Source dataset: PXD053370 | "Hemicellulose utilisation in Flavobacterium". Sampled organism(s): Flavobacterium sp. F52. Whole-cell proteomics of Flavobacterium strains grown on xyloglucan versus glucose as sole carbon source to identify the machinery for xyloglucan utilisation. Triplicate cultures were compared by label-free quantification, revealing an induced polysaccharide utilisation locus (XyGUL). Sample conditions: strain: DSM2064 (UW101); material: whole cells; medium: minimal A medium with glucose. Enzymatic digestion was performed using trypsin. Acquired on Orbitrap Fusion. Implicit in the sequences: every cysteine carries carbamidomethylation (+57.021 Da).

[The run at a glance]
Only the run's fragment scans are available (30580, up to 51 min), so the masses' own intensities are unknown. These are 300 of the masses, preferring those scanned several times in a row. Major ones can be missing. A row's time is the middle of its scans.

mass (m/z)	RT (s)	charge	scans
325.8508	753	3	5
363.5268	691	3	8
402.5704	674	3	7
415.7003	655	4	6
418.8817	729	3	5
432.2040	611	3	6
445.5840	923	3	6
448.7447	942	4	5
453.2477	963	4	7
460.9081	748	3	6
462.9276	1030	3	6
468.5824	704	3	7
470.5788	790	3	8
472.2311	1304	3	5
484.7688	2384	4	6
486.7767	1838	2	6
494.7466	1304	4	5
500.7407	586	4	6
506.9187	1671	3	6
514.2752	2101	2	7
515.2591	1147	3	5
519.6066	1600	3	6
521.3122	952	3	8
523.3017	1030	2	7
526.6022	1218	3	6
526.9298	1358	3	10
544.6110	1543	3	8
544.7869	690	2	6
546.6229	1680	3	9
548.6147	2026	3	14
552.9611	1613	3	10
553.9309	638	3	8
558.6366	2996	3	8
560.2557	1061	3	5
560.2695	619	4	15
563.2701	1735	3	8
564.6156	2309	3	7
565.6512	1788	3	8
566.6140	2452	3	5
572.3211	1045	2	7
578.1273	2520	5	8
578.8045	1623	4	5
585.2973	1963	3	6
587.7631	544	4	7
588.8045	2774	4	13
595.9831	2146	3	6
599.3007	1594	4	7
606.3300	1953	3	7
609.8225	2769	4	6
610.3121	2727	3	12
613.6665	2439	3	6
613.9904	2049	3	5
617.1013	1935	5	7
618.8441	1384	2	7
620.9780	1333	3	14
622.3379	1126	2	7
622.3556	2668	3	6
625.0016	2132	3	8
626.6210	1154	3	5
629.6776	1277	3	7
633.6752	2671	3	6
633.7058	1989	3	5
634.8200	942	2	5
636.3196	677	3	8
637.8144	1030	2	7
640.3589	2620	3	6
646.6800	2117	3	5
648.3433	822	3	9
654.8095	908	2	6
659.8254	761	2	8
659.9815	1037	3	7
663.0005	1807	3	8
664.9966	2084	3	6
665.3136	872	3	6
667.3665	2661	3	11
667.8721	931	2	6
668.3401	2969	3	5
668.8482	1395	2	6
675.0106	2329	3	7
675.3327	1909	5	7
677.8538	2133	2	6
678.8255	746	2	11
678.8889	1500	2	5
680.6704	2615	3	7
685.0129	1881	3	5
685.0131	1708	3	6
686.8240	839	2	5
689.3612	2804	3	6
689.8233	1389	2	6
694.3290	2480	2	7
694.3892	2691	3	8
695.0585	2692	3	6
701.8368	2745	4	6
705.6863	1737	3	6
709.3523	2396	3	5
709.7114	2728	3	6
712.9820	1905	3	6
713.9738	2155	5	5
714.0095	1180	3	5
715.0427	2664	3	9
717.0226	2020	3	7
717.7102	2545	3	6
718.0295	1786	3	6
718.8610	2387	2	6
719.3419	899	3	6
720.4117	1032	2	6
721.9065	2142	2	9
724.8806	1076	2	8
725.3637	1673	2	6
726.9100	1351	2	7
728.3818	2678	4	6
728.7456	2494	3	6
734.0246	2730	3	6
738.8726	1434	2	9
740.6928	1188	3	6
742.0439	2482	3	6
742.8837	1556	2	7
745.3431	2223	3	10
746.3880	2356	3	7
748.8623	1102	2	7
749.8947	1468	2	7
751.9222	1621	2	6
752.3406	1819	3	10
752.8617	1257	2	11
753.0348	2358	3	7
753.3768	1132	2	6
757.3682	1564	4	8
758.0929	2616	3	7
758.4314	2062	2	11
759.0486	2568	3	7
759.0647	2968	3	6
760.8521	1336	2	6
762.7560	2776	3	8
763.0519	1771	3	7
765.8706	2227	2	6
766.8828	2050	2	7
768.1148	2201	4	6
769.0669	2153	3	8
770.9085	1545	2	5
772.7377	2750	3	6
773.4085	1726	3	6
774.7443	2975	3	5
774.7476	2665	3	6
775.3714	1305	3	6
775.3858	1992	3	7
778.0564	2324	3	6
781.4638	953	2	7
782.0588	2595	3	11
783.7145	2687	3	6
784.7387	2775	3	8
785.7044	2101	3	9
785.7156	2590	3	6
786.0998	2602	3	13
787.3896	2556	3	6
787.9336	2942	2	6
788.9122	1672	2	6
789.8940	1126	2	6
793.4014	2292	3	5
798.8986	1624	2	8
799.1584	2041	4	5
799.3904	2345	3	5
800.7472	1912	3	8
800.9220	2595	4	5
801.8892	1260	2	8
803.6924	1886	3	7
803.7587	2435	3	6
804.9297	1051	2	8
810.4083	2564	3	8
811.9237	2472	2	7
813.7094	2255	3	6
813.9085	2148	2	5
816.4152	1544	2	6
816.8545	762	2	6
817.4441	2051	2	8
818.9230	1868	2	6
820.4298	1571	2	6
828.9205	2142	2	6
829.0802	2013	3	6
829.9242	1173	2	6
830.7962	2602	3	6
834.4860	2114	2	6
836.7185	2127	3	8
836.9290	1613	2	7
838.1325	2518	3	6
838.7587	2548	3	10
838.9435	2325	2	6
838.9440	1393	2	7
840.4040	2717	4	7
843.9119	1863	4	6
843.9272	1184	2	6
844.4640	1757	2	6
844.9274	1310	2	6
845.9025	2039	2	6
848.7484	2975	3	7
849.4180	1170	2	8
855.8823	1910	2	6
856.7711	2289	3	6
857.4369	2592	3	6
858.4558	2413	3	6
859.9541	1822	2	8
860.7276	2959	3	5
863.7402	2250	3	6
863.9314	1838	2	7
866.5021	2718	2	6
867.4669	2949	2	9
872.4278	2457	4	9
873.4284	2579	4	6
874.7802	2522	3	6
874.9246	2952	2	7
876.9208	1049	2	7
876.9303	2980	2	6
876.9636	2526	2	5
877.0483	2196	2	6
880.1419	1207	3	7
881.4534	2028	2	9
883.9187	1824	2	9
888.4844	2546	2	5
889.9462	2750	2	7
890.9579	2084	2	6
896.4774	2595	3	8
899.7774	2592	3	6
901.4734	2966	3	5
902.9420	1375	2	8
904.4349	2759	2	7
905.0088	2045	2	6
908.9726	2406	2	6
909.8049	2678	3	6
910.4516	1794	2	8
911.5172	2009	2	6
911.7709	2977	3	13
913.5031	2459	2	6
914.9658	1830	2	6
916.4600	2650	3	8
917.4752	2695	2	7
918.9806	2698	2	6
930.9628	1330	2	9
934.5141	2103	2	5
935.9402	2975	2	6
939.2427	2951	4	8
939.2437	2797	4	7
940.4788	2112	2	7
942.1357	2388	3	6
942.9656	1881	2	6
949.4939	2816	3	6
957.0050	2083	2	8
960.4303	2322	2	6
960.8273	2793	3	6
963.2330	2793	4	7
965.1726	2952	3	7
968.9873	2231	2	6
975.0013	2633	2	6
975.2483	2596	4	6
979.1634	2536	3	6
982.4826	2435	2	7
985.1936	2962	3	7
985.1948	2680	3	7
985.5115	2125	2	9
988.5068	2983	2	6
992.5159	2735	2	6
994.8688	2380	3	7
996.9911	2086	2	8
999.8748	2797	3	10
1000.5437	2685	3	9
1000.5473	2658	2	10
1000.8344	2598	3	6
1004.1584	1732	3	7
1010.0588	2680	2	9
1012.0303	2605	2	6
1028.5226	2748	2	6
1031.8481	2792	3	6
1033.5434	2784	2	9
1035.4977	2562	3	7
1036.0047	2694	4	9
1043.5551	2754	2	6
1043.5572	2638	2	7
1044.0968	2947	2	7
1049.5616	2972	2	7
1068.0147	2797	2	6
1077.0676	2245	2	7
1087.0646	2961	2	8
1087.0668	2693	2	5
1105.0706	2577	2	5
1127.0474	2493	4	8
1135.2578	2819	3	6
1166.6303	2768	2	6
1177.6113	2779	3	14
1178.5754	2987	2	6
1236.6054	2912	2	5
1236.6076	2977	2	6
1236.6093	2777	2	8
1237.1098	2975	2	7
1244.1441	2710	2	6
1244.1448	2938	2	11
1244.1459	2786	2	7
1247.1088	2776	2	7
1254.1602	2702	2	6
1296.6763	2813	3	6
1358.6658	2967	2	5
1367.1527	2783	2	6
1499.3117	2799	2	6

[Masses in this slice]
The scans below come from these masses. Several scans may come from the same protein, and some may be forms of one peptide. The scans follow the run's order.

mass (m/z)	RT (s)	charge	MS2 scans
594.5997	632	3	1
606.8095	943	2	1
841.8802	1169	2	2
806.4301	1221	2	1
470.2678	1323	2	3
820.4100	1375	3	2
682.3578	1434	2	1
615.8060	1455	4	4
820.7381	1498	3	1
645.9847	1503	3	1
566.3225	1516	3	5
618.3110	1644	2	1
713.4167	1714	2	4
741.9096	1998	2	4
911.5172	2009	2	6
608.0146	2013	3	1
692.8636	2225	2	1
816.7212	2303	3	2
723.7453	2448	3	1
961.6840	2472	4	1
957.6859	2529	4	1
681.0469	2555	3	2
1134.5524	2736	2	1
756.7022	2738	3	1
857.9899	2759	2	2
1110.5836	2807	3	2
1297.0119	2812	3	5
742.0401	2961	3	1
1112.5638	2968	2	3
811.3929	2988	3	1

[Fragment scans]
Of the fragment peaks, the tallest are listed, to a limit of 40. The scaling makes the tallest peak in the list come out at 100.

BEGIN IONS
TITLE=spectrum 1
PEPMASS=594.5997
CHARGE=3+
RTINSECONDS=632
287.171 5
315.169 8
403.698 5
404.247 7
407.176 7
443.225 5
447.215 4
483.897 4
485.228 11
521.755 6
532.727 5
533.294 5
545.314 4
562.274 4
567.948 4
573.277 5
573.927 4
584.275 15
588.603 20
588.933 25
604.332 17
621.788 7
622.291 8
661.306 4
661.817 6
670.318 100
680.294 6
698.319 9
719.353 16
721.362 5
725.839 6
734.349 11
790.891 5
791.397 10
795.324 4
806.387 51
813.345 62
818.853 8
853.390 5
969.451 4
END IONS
Putative IDs:
1. RPNSENDYSDAEKEK: firm, 99%
Peak identities: y7^2+ (403.70) | y3 (404.25) | b7^2+ (407.18) | y8^2+ (485.23) | y4 (533.29) | b5 (584.28) | prec-H2O^3+ (588.60) | prec-NH3^3+ (588.93) | y5 (604.33) | b6 (698.32) | y6 (719.35) | b7-H2O (795.32) | y7 (806.39) | b7 (813.35) | y8 (969.45)

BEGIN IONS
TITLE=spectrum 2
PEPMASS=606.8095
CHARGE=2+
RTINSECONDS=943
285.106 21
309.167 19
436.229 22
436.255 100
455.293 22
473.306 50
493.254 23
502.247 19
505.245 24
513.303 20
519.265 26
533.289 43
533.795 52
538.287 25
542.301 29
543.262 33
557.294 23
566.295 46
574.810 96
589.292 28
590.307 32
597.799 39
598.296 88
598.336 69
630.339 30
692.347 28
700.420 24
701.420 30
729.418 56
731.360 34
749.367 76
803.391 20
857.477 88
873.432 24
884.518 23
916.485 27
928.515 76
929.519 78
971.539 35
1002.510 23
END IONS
Putative IDs:
1. M[+15.9949]HAQVENVLR: good, 90%
Peak identities: HAQV internal (436.23) | b5-CH4SO (519.27) | y9^2+ (533.29) | y9^2+ isotope (533.80) | prec-CH4SO^2+ (574.81) | prec-H2O^2+ (597.80) | prec-NH3^2+ (598.30) | y6 (729.42) | y7 (857.48) | y8 (928.52) | y8 isotope (929.52)

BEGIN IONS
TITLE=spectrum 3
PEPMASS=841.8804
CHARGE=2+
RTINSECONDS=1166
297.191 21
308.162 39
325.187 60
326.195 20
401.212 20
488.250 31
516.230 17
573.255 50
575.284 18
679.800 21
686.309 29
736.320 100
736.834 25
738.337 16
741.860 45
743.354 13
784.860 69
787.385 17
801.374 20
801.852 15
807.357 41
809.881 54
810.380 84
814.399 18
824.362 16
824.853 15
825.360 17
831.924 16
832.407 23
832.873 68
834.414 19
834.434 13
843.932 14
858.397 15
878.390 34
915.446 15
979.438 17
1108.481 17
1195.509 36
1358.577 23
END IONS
Putative IDs:
1. NPIYSETAAYGHM[+15.9949]GR: firm, 99%
Peak identities: a3 (297.19) | b3-NH3 (308.16) | b3 (325.19) | b4 (488.25) | y4 (516.23) | y5 (573.26) | b5 (575.28) | y12^2+ (679.80) | b6-H2O (686.31) | y6 (736.32) | y7-CH4SO (743.35) | y14^2+ (784.86) | y7 (807.36) | prec-CH4SO^2+ (809.88) | prec-CH4SO^2+ isotope (810.38) | y8-CH4SO (814.40) | prec-H2O^2+ (832.87) | b8-H2O (858.40) | y8 (878.39) | y9-CH4SO (915.45) | y9 (979.44) | y10 (1108.48) | y11 (1195.51) | y12 (1358.58)

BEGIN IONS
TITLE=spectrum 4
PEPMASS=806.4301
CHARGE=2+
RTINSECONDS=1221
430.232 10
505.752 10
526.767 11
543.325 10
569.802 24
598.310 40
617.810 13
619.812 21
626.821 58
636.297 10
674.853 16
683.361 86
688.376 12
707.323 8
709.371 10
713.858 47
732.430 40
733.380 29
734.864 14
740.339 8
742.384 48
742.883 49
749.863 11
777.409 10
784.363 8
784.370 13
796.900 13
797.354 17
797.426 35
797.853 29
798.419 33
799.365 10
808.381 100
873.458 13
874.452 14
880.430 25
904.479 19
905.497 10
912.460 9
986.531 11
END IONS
Putative IDs:
1. FVIGGPHGDTGLTGRK: good, 90%
Peak identities: y11^2+ (569.80) | y12^2+ (598.31) | b13-H2O^2+ (617.81) | b13^2+ (626.82) | y14-NH3^2+ (674.85) | y14^2+ (683.36) | y7 (732.43) | b15^2+ (733.38) | prec-H2O^2+ (797.43) | b9 (880.43) | y9 (904.48)

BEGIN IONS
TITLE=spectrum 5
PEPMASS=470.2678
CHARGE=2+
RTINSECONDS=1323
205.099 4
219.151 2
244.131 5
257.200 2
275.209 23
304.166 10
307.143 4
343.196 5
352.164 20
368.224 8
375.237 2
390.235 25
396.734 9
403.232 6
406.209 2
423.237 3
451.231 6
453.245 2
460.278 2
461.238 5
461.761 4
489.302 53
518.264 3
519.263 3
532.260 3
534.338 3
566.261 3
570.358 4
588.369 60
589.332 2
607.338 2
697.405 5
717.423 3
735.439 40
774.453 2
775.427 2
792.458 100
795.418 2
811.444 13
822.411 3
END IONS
Putative IDs:
1. FGFVVDKK: firm, 99%
Peak identities: b2 (205.10) | y2 (275.21) | GFV internal (304.17) | VDK internal (343.20) | b3 (352.16) | y6^2+ (368.22) | y3 (390.24) | y7^2+ (396.73) | GFVV internal (403.23) | a4 (423.24) | b4 (451.23) | FVVD internal (461.24) | prec-NH3^2+ (461.76) | y4 (489.30) | y5-H2O (570.36) | y5 (588.37) | y6-H2O (717.42) | y6 (735.44) | y7-H2O (774.45) | b7-H2O (775.43) | y7 (792.46)

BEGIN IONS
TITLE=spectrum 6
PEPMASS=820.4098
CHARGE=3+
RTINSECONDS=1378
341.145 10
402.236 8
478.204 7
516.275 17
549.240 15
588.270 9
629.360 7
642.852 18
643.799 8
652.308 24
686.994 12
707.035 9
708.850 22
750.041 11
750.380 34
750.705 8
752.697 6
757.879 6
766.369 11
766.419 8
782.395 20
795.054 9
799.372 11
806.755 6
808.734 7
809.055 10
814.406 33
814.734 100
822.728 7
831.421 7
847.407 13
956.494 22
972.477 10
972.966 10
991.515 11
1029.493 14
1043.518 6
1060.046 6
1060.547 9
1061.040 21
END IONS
Putative IDs:
1. NPEHAHLFNDKINYHINPTGK: firm, 99%
Peak identities: b3 (341.15) | y4 (402.24) | b4 (478.20) | y5 (516.28) | b5 (549.24) | b10^2+ (588.27) | y6 (629.36) | y11^2+ (642.85) | b11-NH3^2+ (643.80) | b11^2+ (652.31) | y18^3+ (707.04) | b12^2+ (708.85) | y19^3+ (750.04) | y7 (766.42) | y20^3+ (782.40) | b7 (799.37) | prec-H2O^3+ (814.41) | prec-NH3^3+ (814.73) | b14^2+ (847.41) | b16^2+ (972.48) | y17^2+ (991.52) | b17^2+ (1029.49) | y9 (1043.52) | y18^2+ (1060.05) | y18^2+ isotope (1060.55) | y18^2+ 2nd isotope (1061.04)

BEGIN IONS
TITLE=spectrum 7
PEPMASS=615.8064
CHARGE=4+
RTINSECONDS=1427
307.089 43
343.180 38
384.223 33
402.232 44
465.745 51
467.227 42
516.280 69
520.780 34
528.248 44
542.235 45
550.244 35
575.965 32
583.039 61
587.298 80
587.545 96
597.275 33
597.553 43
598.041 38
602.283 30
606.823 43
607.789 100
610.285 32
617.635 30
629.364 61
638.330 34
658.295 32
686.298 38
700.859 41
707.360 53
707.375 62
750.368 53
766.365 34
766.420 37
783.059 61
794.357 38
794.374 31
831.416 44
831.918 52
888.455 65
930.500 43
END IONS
Against scan 6, this peptide measures about 0.99 Da heavier. Recurring here: scan 6's y4, y5, y6 and y7. Moved by the same mass, divided by the ion's charge: that scan's y18^3+ to 707.36, y19^3+ to 750.37.
Putative IDs:
1. NPEHAHLFNDKIN[+0.9840]YHINPTGK: tentative, 60%
2. NPEHAHLFN[+0.9840]DKINYHINPTGK: speculative, 30%
Peak identities (first sequence): y4-H2O (384.22) | y4 (402.23) | y5 (516.28) | y20^4+ (587.30) | y20^4+ isotope (587.55) | y6 (629.36) | b6 (686.30) | y12^2+ (700.86) | y18^3+ (707.36) | y19^3+ (750.37) | b13^2+ (766.37) | y7 (766.42) | y14^2+ (831.42) | y14^2+ isotope (831.92)

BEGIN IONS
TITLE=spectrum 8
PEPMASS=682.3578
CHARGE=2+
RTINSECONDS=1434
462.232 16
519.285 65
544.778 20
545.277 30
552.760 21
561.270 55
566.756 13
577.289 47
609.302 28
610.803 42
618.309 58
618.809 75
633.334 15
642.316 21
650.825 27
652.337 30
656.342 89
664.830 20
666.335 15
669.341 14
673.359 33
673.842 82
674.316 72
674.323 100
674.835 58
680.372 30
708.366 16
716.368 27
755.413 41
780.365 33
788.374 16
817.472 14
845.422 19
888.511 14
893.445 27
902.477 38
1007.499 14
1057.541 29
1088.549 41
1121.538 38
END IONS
Putative IDs:
1. KFGEFVHSLSGR: firm, 99%
Peak identities: b4 (462.23) | y5 (519.29) | y10^2+ (544.78) | b5 (609.30) | y11^2+ (618.31) | y11^2+ isotope (618.81) | y6 (656.34) | prec-H2O^2+ (673.36) | prec-NH3^2+ (673.84) | a6 (680.37) | b6 (708.37) | y7 (755.41) | b7 (845.42) | y8 (902.48) | y10 (1088.55)

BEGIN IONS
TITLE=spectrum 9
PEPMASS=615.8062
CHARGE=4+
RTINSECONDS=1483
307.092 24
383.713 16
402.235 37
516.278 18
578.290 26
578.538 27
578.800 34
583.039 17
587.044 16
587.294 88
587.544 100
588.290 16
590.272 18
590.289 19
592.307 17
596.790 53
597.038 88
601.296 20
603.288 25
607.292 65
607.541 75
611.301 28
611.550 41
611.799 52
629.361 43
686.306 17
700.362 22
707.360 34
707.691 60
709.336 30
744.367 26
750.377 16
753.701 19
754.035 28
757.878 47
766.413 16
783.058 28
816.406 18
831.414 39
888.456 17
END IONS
Compared with scan 6, this peptide measures about 0.99 Da heavier. Shared peaks include that scan's y4, y5, y6 and y7. Shifted by that mass, divided by the ion's charge: that scan's b12^2+ to 709.34, y18^3+ to 707.36, y19^3+ to 750.38.
Putative IDs:
1. NPEHAHLFN[+0.9840]DKINYHINPTGK: good, 90%
2. NPEHAHLFNDKIN[+0.9840]YHINPTGK: speculative, 5%
Peak identities (first sequence): y7^2+ (383.71) | y4 (402.24) | y5 (516.28) | y10^2+ (578.80) | y20^4+ (587.29) | y20^4+ isotope (587.54) | y15^3+ (592.31) | b15^3+ (611.30) | prec-NH3^4+ (611.55) | prec-NH3^4+ isotope (611.80) | y6 (629.36) | b6 (686.31) | y12^2+ (700.36) | y18^3+ (707.36) | y18^3+ isotope (707.69) | b12^2+ (709.34) | y19^3+ (750.38) | y13^2+ (757.88) | y7 (766.41) | y14^2+ (831.41)

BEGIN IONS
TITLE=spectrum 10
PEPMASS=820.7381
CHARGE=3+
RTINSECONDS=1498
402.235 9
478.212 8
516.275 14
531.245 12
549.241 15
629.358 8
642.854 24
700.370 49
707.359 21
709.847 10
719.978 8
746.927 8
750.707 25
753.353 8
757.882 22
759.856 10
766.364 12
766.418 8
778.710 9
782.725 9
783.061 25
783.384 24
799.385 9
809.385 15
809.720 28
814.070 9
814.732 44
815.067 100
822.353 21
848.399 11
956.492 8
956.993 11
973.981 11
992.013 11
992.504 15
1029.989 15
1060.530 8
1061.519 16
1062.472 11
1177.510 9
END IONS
The same neutral mass as scan 9, at another charge and at about the same time. The peaks in common include scan 9's y4, y5, y6, y7, y12^2+, y13^2+ and y18^3+.
Putative IDs:
1. NPEHAHLFN[+0.9840]DKINYHINPTGK: firm, 98%
Peak identities: y4 (402.24) | b4 (478.21) | y5 (516.28) | b9^2+ (531.25) | b5 (549.24) | y6 (629.36) | y11^2+ (642.85) | y12^2+ (700.37) | y18^3+ (707.36) | y13^2+ (757.88) | b13^2+ (766.36) | y7 (766.42) | y20^3+ (782.73) | y20^3+ isotope (783.06) | b7 (799.39) | prec-H2O^3+ (814.73) | prec-NH3^3+ (815.07) | y16^2+ (956.49) | y16^2+ isotope (956.99) | y17^2+ (992.01) | b17^2+ (1029.99) | y18^2+ (1060.53)

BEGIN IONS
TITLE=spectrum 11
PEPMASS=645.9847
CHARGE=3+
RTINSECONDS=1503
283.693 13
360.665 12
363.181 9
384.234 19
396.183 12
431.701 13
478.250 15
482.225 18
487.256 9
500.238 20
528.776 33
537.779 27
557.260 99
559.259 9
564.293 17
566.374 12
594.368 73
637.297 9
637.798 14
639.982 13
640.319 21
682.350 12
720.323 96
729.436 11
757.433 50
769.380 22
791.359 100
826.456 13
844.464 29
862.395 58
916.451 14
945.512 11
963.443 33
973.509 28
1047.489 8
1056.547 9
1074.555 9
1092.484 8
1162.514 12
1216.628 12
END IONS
Putative IDs:
1. LRNPIYSETAAYGHMGR: firm, 99%
Peak identities: y6^2+ (360.67) | y3 (363.18) | b3 (384.23) | y7^2+ (396.18) | y8^2+ (431.70) | b8-H2O^2+ (478.25) | y9^2+ (482.23) | b8^2+ (487.26) | y4 (500.24) | b9-H2O^2+ (528.78) | b9^2+ (537.78) | y5 (557.26) | b10-H2O^2+ (564.29) | a5 (566.37) | b5 (594.37) | prec-H2O^3+ (639.98) | prec-H2O^3+ isotope (640.32) | y6 (720.32) | a6 (729.44) | b6 (757.43) | y7 (791.36) | b7-H2O (826.46) | b7 (844.46) | y8 (862.40) | a8 (945.51) | y9 (963.44) | b8 (973.51) | b9-H2O (1056.55) | b9 (1074.56) | y10 (1092.48) | b11 (1216.63)

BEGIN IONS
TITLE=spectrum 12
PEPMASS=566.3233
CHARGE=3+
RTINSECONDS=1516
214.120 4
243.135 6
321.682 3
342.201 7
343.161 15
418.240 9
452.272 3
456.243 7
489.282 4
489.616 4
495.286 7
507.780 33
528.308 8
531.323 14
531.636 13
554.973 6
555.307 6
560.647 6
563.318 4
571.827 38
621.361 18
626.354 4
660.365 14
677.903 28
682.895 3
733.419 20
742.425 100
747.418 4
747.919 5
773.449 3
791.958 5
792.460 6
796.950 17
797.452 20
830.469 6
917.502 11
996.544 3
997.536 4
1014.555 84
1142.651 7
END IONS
Putative IDs:
1. NVELVKPSGLELKDR: firm, 99%
Peak identities: b2 (214.12) | EL internal (243.14) | y5-H2O^2+ (321.68) | VEL internal (342.20) | b3 (343.16) | y3 (418.24) | y12^3+ (452.27) | b4 (456.24) | y13^3+ (495.29) | y9^2+ (507.78) | y14^3+ (528.31) | y4 (531.32) | b5 (555.31) | prec-NH3^3+ (560.65) | y10-NH3^2+ (563.32) | y10^2+ (571.83) | y11^2+ (621.36) | y5 (660.37) | y12^2+ (677.90) | y13-H2O^2+ (733.42) | y13^2+ (742.43) | y6 (773.45) | y14^2+ (791.96) | y14^2+ isotope (792.46) | y7 (830.47) | y8 (917.50) | y9-H2O (996.54) | y9-NH3 (997.54) | y9 (1014.56) | y10 (1142.65)

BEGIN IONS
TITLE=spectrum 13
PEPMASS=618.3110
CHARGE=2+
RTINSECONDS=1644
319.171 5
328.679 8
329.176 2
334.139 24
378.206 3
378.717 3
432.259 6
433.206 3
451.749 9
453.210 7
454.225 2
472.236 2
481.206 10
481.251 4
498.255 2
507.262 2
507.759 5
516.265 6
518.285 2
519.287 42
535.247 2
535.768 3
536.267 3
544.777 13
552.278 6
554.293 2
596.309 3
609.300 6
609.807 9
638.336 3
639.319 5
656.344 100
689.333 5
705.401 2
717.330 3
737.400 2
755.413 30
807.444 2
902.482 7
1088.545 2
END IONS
Relative to scan 8, the neutral mass is about 128.09 Da lighter. The peaks in common include scan 8's y5, y6, y7, y8, y10 and y10^2+. Moved by the same mass: that scan's b4 to 334.14 (b3 here), b5 to 481.21 (b4 here), b7 to 717.33 (b6 here).
Putative IDs:
1. FGEFVHSLSGR: firm, 99%
Peak identities: y3 (319.17) | y6^2+ (328.68) | b3 (334.14) | y7^2+ (378.21) | y4 (432.26) | GEFV internal (433.21) | y8^2+ (451.75) | a4 (453.21) | b4 (481.21) | y9-H2O^2+ (507.26) | y9^2+ (516.27) | y5 (519.29) | y10-H2O^2+ (535.77) | y10-NH3^2+ (536.27) | y10^2+ (544.78) | prec-H2O^2+ (609.30) | y6-H2O (638.34) | y6-NH3 (639.32) | y6 (656.34) | b6 (717.33) | y7-H2O (737.40) | y7 (755.41) | y8 (902.48) | y10 (1088.55)

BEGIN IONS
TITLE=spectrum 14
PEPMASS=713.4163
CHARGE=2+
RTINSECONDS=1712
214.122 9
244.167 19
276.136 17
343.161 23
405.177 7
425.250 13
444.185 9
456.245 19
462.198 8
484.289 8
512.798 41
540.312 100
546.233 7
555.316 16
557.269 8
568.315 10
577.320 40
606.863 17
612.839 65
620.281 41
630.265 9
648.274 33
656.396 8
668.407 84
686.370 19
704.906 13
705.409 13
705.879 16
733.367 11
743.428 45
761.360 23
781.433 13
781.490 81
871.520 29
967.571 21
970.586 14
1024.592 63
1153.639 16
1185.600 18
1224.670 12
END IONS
Against scan 12, this peptide measures about 271.13 Da lighter. Recurring here: that scan's b2, b3, b4 and b5. Moved by the same mass, divided by the ion's charge: scan 12's y9 to 743.43 (y7 here), y10 to 871.52 (y8 here), y13^2+ to 606.86 (y11^2+ here), y14^2+ to 656.40 (y12^2+ here).
Putative IDs:
1. NVELVKPSGLELK: firm, 99%
Peak identities: b2 (214.12) | b3 (343.16) | b8-H2O^2+ (425.25) | b4 (456.25) | b5 (555.32) | y11^2+ (606.86) | y12^2+ (656.40) | prec-NH3^2+ (704.91) | prec-NH3^2+ isotope (705.41) | y7 (743.43) | y8 (871.52) | y9 (970.59)

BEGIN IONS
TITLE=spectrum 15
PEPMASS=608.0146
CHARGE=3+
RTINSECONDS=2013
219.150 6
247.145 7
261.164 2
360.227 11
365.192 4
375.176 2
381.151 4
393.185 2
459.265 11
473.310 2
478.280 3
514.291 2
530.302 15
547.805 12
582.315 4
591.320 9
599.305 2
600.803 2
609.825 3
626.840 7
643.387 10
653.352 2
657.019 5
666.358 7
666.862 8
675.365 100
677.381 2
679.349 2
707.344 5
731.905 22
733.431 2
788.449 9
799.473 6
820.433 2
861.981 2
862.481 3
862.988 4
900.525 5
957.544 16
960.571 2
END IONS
Putative IDs:
1. VFLIPASHGTGVIAGGAVR: firm, 99%
Peak identities: a2 (219.15) | b2 (247.15) | b3 (360.23) | PASH internal (393.19) | y5 (459.27) | b4 (473.31) | y6 (530.30) | y12^2+ (547.81) | y13-H2O^2+ (582.32) | y13^2+ (591.32) | y14^2+ (626.84) | y7 (643.39) | y15-H2O^2+ (666.36) | y15-H2O^2+ isotope (666.86) | y15^2+ (675.37) | y16^2+ (731.91) | y17^2+ (788.45) | y9 (799.47) | y18^2+ (861.98) | y18^2+ isotope (862.48) | y18^2+ 2nd isotope (862.99) | y10 (900.53) | y11 (957.54)

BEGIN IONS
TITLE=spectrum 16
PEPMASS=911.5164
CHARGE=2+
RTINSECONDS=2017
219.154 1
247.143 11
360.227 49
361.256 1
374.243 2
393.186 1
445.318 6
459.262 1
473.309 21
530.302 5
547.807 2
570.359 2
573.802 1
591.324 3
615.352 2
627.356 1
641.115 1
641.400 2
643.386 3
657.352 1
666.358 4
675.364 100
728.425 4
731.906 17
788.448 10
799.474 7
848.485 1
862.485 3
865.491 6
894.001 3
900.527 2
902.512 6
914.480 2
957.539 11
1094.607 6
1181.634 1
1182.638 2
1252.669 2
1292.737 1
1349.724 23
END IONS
The same neutral mass as scan 15, in a different charge state and at about the same time. The peaks in common include that scan's y9, y10, y11, y12^2+, y13^2+, y15^2+, y16^2+ and y17^2+.
Putative IDs:
1. VFLIPASHGTGVIAGGAVR: firm, 99%
Peak identities: b2 (247.14) | b3 (360.23) | FLI internal (374.24) | PASH internal (393.19) | a4 (445.32) | y5 (459.26) | b4 (473.31) | y6 (530.30) | y12^2+ (547.81) | b5 (570.36) | y13^2+ (591.32) | b6 (641.40) | y7 (643.39) | y15-H2O^2+ (666.36) | y15^2+ (675.36) | b7 (728.43) | y16^2+ (731.91) | y17^2+ (788.45) | y9 (799.47) | b8 (865.49) | y10 (900.53) | prec-H2O^2+ (902.51) | y11 (957.54) | y12 (1094.61) | y13 (1181.63) | y14 (1252.67) | b13 (1292.74) | y15 (1349.72)

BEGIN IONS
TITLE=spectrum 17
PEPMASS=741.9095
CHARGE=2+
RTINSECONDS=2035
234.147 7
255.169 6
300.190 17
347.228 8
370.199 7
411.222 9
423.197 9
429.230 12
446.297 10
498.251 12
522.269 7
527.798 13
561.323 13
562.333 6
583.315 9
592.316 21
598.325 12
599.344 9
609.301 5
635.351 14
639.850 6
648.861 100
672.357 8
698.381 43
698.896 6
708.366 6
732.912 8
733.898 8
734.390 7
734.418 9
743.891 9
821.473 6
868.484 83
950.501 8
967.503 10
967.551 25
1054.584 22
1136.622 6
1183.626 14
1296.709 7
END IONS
Putative IDs:
1. SVLESVGIHDVLSK: firm, 99%
Peak identities: y2 (234.15) | b3 (300.19) | y3 (347.23) | b4-H2O (411.22) | GIHD internal (423.20) | b4 (429.23) | y4 (446.30) | b5-H2O (498.25) | y10^2+ (527.80) | y5 (561.32) | y11-H2O^2+ (583.32) | y11^2+ (592.32) | y12-H2O^2+ (639.85) | y12^2+ (648.86) | b7 (672.36) | y6 (698.38) | prec-H2O^2+ (732.91) | y8 (868.48) | y9 (967.55) | y10 (1054.58) | y11 (1183.63) | y12 (1296.71)

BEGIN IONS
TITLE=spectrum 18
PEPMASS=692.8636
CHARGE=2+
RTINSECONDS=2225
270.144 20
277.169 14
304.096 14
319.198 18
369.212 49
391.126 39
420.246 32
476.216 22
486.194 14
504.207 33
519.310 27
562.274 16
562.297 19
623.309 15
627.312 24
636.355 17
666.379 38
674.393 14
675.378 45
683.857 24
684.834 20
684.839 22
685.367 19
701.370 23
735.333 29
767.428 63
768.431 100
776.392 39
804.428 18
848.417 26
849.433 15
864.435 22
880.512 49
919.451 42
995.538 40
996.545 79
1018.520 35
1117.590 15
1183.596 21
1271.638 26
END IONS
Putative IDs:
1. ISGMDITFVTTAK selected as M+1: good, 90%
Peak identities: GMD internal (304.10) | y3 (319.20) | SGMD internal (391.13) | y4 (420.25) | a5 (476.22) | b5-H2O (486.19) | b5 (504.21) | y5 (519.31) | y12-NH3^2+ (627.31) | y6 (666.38) | prec-NH3^2+ (683.86) | y7 (767.43) | y7 isotope (768.43) | y8 (880.51) | y9 (995.54) | y9 isotope (996.55) | y11 (1183.60)

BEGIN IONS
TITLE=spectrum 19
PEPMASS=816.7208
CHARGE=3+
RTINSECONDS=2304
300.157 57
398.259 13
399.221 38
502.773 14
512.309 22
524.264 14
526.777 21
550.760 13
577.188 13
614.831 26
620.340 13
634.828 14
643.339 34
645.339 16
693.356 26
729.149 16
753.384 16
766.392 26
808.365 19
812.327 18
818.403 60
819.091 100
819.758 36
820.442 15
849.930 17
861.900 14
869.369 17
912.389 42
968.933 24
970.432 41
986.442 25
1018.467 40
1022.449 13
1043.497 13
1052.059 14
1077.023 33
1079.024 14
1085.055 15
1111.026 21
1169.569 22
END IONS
Putative IDs:
1. IDAIVISTQHDDFDEEAAM[+15.9949]LAK: tentative, 60%
2. something unlisted: tentative, 40%
Peak identities: b3 (300.16) | b5 (512.31) | y6 (620.34) | y16^2+ (912.39) | y17^2+ (968.93) | y18^2+ (1018.47)

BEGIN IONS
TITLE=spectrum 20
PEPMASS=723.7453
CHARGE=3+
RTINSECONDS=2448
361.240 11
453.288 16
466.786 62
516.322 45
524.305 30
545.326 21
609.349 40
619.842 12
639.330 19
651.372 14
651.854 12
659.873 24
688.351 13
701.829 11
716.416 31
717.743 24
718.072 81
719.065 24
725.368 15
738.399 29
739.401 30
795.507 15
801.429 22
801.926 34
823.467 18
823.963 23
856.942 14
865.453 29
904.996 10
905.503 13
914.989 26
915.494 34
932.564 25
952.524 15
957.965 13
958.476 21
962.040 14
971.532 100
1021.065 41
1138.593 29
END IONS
Putative IDs:
1. KVLVQGIGHVGETLVDYLTK: firm, 99%
Peak identities: y3 (361.24) | b9^2+ (466.79) | b10^2+ (516.32) | y4 (524.31) | b12^2+ (609.35) | y5 (639.33) | b13^2+ (659.87) | b14^2+ (716.42) | prec-H2O^3+ (717.74) | prec-NH3^3+ (718.07) | y6 (738.40) | b8 (795.51) | y15^2+ (801.43) | y15^2+ isotope (801.93) | b16^2+ (823.47) | b16^2+ isotope (823.96) | y16-NH3^2+ (856.94) | y16^2+ (865.45) | b17^2+ (905.00) | b17^2+ isotope (905.50) | y17^2+ (914.99) | y17^2+ isotope (915.49) | b9 (932.56) | y8 (952.52) | y18^2+ (971.53) | y19^2+ (1021.07) | y10 (1138.59)

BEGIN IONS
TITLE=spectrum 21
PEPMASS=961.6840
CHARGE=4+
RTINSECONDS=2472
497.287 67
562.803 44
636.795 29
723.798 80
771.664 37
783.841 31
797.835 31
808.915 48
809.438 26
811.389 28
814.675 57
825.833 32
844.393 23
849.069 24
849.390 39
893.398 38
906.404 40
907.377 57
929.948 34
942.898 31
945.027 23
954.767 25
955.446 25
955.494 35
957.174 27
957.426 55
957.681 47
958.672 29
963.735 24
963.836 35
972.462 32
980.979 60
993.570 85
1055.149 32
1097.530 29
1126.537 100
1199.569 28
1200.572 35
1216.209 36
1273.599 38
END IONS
Putative IDs:
1. AKPEEQGAGDQGMM[+15.9949]FGYATNETENFMPLALDLSHK: tentative, 50%
2. AKPEEQGAGDQGM[+15.9949]MFGYATNETENFMPLALDLSHK: tentative, 40%
Peak identities (first sequence): y9^2+ (497.29) | y10^2+ (562.80) | b14^2+ (723.80) | b8 (811.39) | b16^2+ (825.83) | y22^3+ (849.07) | b17^2+ (907.38) | y16^2+ (929.95) | b18^2+ (942.90) | prec-H2O^4+ (957.17) | prec-NH3^4+ (957.43) | prec-NH3^4+ isotope (957.68) | y9 (993.57) | y19^2+ (1097.53) | y21^2+ (1199.57)

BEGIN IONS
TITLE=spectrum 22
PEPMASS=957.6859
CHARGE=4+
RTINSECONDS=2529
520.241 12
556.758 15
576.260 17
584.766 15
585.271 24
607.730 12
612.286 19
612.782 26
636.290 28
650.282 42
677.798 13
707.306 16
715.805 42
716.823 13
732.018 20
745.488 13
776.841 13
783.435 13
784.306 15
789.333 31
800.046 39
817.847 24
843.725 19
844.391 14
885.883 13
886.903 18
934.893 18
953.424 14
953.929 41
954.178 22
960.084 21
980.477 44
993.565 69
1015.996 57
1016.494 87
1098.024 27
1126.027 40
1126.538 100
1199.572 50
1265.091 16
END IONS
Putative IDs:
1. AKPEEQGAGDQGMMFGYATNETENFMPLALDLSHK: good, 90%
Peak identities: b12-NH3^2+ (576.26) | b12^2+ (584.77) | b13^2+ (650.28) | b14^2+ (715.81) | y19^3+ (732.02) | y7 (783.44) | b15^2+ (789.33) | y21^3+ (800.05) | b16^2+ (817.85) | y22^3+ (843.73) | b18^2+ (934.89) | prec-NH3^4+ (953.42) | y17^2+ (980.48) | y9 (993.57) | y18^2+ (1016.00) | y18^2+ isotope (1016.49) | y20^2+ (1126.03) | y20^2+ isotope (1126.54) | y21^2+ (1199.57) | y22^2+ (1265.09)

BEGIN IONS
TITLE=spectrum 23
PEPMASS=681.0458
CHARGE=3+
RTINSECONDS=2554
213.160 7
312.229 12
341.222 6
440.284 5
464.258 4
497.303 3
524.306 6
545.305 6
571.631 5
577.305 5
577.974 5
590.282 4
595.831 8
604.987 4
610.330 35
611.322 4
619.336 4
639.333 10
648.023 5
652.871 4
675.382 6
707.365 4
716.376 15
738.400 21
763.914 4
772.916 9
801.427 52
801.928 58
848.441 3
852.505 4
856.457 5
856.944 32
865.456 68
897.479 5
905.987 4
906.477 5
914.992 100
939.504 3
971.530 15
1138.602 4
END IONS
Compared with scan 20, this peptide measures about 128.10 Da lighter. Shared peaks include that scan's y4, y5, y6, y10, y15^2+, y16^2+, y17^2+ and y18^2+. Shifted by that mass, divided by the ion's charge: that scan's b12^2+ to 545.31 (b11^2+ here), b13^2+ to 595.83 (b12^2+ here).
Putative IDs:
1. VLVQGIGHVGETLVDYLTK: firm, 99%
Peak identities: b2 (213.16) | b3 (312.23) | b4 (440.28) | b5 (497.30) | y4 (524.31) | b11^2+ (545.31) | y16^3+ (577.31) | b12^2+ (595.83) | y11-H2O^2+ (610.33) | y11^2+ (619.34) | y5 (639.33) | y18^3+ (648.02) | y13-H2O^2+ (707.37) | y13^2+ (716.38) | y6 (738.40) | y14-H2O^2+ (763.91) | y14^2+ (772.92) | y15^2+ (801.43) | y15^2+ isotope (801.93) | y16-H2O^2+ (856.46) | y16-NH3^2+ (856.94) | y16^2+ (865.46) | y17-H2O^2+ (905.99) | y17-NH3^2+ (906.48) | y17^2+ (914.99) | b18-NH3^2+ (939.50) | y18^2+ (971.53) | y10 (1138.60)

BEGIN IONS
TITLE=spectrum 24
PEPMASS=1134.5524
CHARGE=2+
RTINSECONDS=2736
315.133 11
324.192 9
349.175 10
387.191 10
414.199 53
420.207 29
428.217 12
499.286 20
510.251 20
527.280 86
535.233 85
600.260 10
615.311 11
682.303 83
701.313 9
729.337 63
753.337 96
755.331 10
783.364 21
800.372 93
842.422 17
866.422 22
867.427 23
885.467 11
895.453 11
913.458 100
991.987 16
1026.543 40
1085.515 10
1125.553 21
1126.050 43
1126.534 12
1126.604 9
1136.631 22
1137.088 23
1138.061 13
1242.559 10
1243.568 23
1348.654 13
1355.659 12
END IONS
Putative IDs:
1. VADQISDALIDNFLAFDADSK: firm, 99%
Peak identities: y3 (349.18) | b4 (414.20) | y4 (420.21) | a5 (499.29) | b5-NH3 (510.25) | b5 (527.28) | y5 (535.23) | y6 (682.30) | b7 (729.34) | y7 (753.34) | b8 (800.37) | y8 (866.42) | y8 isotope (867.43) | a9 (885.47) | b9-H2O (895.45) | b9 (913.46) | y18^2+ (991.99) | b10 (1026.54) | prec-H2O^2+ (1125.55) | prec-NH3^2+ (1126.05) | y11 (1242.56)

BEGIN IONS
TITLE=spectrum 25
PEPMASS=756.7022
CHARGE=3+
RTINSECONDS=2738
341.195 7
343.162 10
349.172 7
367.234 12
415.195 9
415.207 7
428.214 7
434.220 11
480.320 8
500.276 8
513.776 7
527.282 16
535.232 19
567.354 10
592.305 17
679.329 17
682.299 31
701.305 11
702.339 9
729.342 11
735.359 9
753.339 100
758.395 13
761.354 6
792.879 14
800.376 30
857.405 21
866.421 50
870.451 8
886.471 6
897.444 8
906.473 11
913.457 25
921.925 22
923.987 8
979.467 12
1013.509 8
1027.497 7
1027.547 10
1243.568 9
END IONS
Same neutral mass as scan 24, at another charge and at about the same time. The peaks in common include scan 24's b7, b8, b9, y3, y5, y6, y7 and y8.
Putative IDs:
1. VADQISDALIDNFLAFDADSK: firm, 99%
Peak identities: IDN internal (343.16) | y3 (349.17) | ADQI internal (428.21) | b5 (527.28) | y5 (535.23) | y6 (682.30) | b7 (729.34) | y7 (753.34) | b8 (800.38) | y8 (866.42) | b9 (913.46) | y9 (1013.51)

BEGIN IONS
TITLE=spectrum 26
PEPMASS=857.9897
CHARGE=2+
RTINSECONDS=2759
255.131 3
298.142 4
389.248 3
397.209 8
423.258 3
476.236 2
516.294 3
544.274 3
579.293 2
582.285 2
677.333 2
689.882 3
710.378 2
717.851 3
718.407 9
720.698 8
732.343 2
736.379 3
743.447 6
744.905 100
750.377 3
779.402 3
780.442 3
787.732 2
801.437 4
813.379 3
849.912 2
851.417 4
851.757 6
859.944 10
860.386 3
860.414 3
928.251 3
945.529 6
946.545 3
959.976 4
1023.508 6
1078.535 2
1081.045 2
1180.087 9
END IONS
Putative IDs:
1. LIPEAVFNIESLITR: good, 90%
Peak identities: y3 (389.25) | PEAV internal (397.21) | PEAVF internal (544.27) | y6 (718.41) | y13-NH3^2+ (736.38) | y13^2+ (744.91) | y14^2+ (801.44) | y8 (945.53)

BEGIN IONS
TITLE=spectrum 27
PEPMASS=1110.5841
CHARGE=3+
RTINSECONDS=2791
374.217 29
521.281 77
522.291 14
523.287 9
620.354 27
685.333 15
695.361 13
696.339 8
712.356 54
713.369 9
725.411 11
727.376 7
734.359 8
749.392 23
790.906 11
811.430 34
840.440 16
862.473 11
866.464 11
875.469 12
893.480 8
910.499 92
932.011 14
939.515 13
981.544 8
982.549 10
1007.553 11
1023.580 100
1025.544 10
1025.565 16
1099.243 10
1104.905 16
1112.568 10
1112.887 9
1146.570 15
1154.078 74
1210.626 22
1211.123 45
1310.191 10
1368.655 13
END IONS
Putative IDs:
1. GQALNDIVVLPLNATTELVNNDYIEVFAQR: good, 90%
Peak identities: y3 (374.22) | y4 (521.28) | y5 (620.35) | b7 (712.36) | y12^2+ (734.36) | y6 (749.39) | y13^2+ (790.91) | b8 (811.43) | y7 (862.47) | b9-NH3 (893.48) | b9 (910.50) | b10 (1023.58) | y8 (1025.54) | prec-NH3^3+ (1104.91) | y20^2+ (1154.08) | y21^2+ (1210.63) | y21^2+ isotope (1211.12) | y11 (1368.66)

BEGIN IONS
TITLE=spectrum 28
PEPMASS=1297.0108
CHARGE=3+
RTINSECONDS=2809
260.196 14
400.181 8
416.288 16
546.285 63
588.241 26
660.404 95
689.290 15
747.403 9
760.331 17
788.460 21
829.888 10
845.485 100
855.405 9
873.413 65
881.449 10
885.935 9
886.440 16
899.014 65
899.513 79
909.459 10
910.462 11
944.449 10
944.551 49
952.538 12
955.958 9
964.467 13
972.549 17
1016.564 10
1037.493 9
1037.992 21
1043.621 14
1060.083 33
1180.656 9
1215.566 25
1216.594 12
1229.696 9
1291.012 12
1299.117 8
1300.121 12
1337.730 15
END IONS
Putative IDs: unknown
Part of the spectrum fits: NENMVTALADGVSNLQISSFPGTVTLNAVVGQPFGVLK/3 at m/z 1296.68, with y2 (260.20) | y4 (416.29) | b5 (588.24) | y6 (660.40) | b6 (689.29) | b7 (760.33) | y8 (845.49) | b8 (873.41) | b9 (944.45) | y9 (944.55) | y10 (1043.62) | b12 (1215.57)

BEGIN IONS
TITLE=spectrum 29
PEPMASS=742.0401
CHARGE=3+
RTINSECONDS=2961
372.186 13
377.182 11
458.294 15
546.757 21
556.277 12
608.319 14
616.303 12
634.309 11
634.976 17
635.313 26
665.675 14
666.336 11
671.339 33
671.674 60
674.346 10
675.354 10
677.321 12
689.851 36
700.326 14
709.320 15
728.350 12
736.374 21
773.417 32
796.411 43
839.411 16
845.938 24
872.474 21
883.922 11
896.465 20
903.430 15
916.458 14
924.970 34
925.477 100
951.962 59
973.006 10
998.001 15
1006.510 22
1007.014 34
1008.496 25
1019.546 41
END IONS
Putative IDs:
1. NAFVGSVSSNEIFVVENNVAK: good, 90%
Peak identities: y6 (674.35) | b7 (675.35) | prec-NH3^3+ (736.37) | y7 (773.42) | y8 (872.47) | y9 (1019.55)

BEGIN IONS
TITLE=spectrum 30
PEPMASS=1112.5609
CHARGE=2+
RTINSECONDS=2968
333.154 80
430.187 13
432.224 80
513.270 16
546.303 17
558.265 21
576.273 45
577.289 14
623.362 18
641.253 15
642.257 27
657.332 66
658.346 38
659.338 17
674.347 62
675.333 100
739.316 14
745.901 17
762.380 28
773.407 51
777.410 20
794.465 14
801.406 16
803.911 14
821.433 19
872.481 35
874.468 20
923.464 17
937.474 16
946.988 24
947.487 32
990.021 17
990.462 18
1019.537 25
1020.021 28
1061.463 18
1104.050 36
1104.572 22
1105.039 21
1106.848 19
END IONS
Same neutral mass as scan 29, in a different charge state and at about the same time. The peaks in common include that scan's y6, y7, y8 and y9.
Putative IDs:
1. NAFVGSVSSNEIFVVENNVAK: firm, 99%
Peak identities: b3 (333.15) | b4 (432.22) | b6-H2O (558.27) | b6 (576.27) | b7-H2O (657.33) | y6 (674.35) | b7 (675.33) | b8 (762.38) | y7 (773.41) | y8 (872.48) | y18-H2O^2+ (937.47) | y9 (1019.54) | y19^2+ (1020.02) | prec-NH3^2+ (1104.05)

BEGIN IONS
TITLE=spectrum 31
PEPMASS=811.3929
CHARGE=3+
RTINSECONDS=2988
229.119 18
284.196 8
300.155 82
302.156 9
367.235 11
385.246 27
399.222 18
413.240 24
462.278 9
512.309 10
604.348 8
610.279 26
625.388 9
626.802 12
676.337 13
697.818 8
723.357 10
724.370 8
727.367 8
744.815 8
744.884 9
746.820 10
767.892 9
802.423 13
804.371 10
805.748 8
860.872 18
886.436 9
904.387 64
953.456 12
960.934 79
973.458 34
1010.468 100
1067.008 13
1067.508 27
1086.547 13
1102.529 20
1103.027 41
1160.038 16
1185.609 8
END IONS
Putative IDs:
1. IDAIVISTQHDDFDEEAAMLAK: good, 90%
Peak identities: b2 (229.12) | AIV internal (284.20) | b3 (300.16) | a4 (385.25) | DAIV internal (399.22) | b4 (413.24) | y4 (462.28) | b5 (512.31) | y6 (604.35) | b6 (625.39) | y15^2+ (860.87) | y16^2+ (904.39) | y17^2+ (960.93) | y18^2+ (1010.47) | y19^2+ (1067.01) | y19^2+ isotope (1067.51) | y20^2+ (1102.53) | y20^2+ isotope (1103.03) | y21^2+ (1160.04)

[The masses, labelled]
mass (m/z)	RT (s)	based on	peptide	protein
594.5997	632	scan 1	RPNSENDYSDAEKEK	-
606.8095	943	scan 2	M[+15.9949]HAQVENVLR	yycG
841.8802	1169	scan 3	NPIYSETAAYGHM[+15.9949]GR	metK
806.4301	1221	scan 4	FVIGGPHGDTGLTGRK	metK
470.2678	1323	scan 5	FGFVVDKK	rplW
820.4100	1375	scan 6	NPEHAHLFNDKINYHINPTGK	metK
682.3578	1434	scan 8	KFGEFVHSLSGR	Leucine dehydrogenase (A0A444VXV8)
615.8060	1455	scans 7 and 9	NPEHAHLFN[+0.9840]DKINYHINPTGK (site uncertain)	metK
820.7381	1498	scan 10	NPEHAHLFN[+0.9840]DKINYHINPTGK	metK
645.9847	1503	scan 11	LRNPIYSETAAYGHMGR	metK
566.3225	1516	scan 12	NVELVKPSGLELKDR	rpsE
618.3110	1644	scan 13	FGEFVHSLSGR	Leucine dehydrogenase (A0A444VXV8)
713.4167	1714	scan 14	NVELVKPSGLELK	rpsE
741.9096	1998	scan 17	SVLESVGIHDVLSK	rpsE
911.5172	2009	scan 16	VFLIPASHGTGVIAGGAVR	rpsE
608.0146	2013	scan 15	VFLIPASHGTGVIAGGAVR	rpsE
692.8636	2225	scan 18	ISGMDITFVTTAK selected as M+1	rplE
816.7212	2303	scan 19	IDAIVISTQHDDFDEEAAM[+15.9949]LAK (uncertain)	metK, if the peptide is right
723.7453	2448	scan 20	KVLVQGIGHVGETLVDYLTK	Leucine dehydrogenase (A0A444VXV8)
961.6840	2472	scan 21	AKPEEQGAGDQGMM[+15.9949]FGYATNETENFMPLALDLSHK (site uncertain)	metK
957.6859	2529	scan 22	AKPEEQGAGDQGMMFGYATNETENFMPLALDLSHK	metK
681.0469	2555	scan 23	VLVQGIGHVGETLVDYLTK	Leucine dehydrogenase (A0A444VXV8)
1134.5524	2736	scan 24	VADQISDALIDNFLAFDADSK	metK
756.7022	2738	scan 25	VADQISDALIDNFLAFDADSK	metK
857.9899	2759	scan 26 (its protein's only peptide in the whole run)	LIPEAVFNIESLITR	Six-hairpin glycosidase (A0AAC9D428) (rests on one peptide)
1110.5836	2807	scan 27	GQALNDIVVLPLNATTELVNNDYIEVFAQR	-
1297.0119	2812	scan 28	unknown	-
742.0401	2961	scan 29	NAFVGSVSSNEIFVVENNVAK	-
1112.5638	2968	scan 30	NAFVGSVSSNEIFVVENNVAK	-
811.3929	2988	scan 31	IDAIVISTQHDDFDEEAAMLAK	metK

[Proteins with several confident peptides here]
- Scans 3, 4, 6, 7, 9, 10, 11, 21, 22, 24, 25 and 31: 7 peptides of S-adenosylmethionine synthase (metK, A0A444W366, Flavobacterium anhuiense). These scans cover residues 18-38, 109-143, 182-203, 220-256 and 359-375 of its 416 residues. Scan 19 may belong here too.
- Scans 8, 13, 20 and 23: 4 peptides of Leucine dehydrogenase (NU08_2422, A0A444VXV8, Flavobacterium anhuiense). These scans cover residues 112-123 and 189-208 of its 368 residues.
- Scans 12, 14, 15, 16 and 17: 4 peptides of Small ribosomal subunit protein uS5 (rpsE, A0A1G5J8Z3, Flavobacterium anhuiense). These scans cover residues 6-20 and 100-132 of its 173 residues.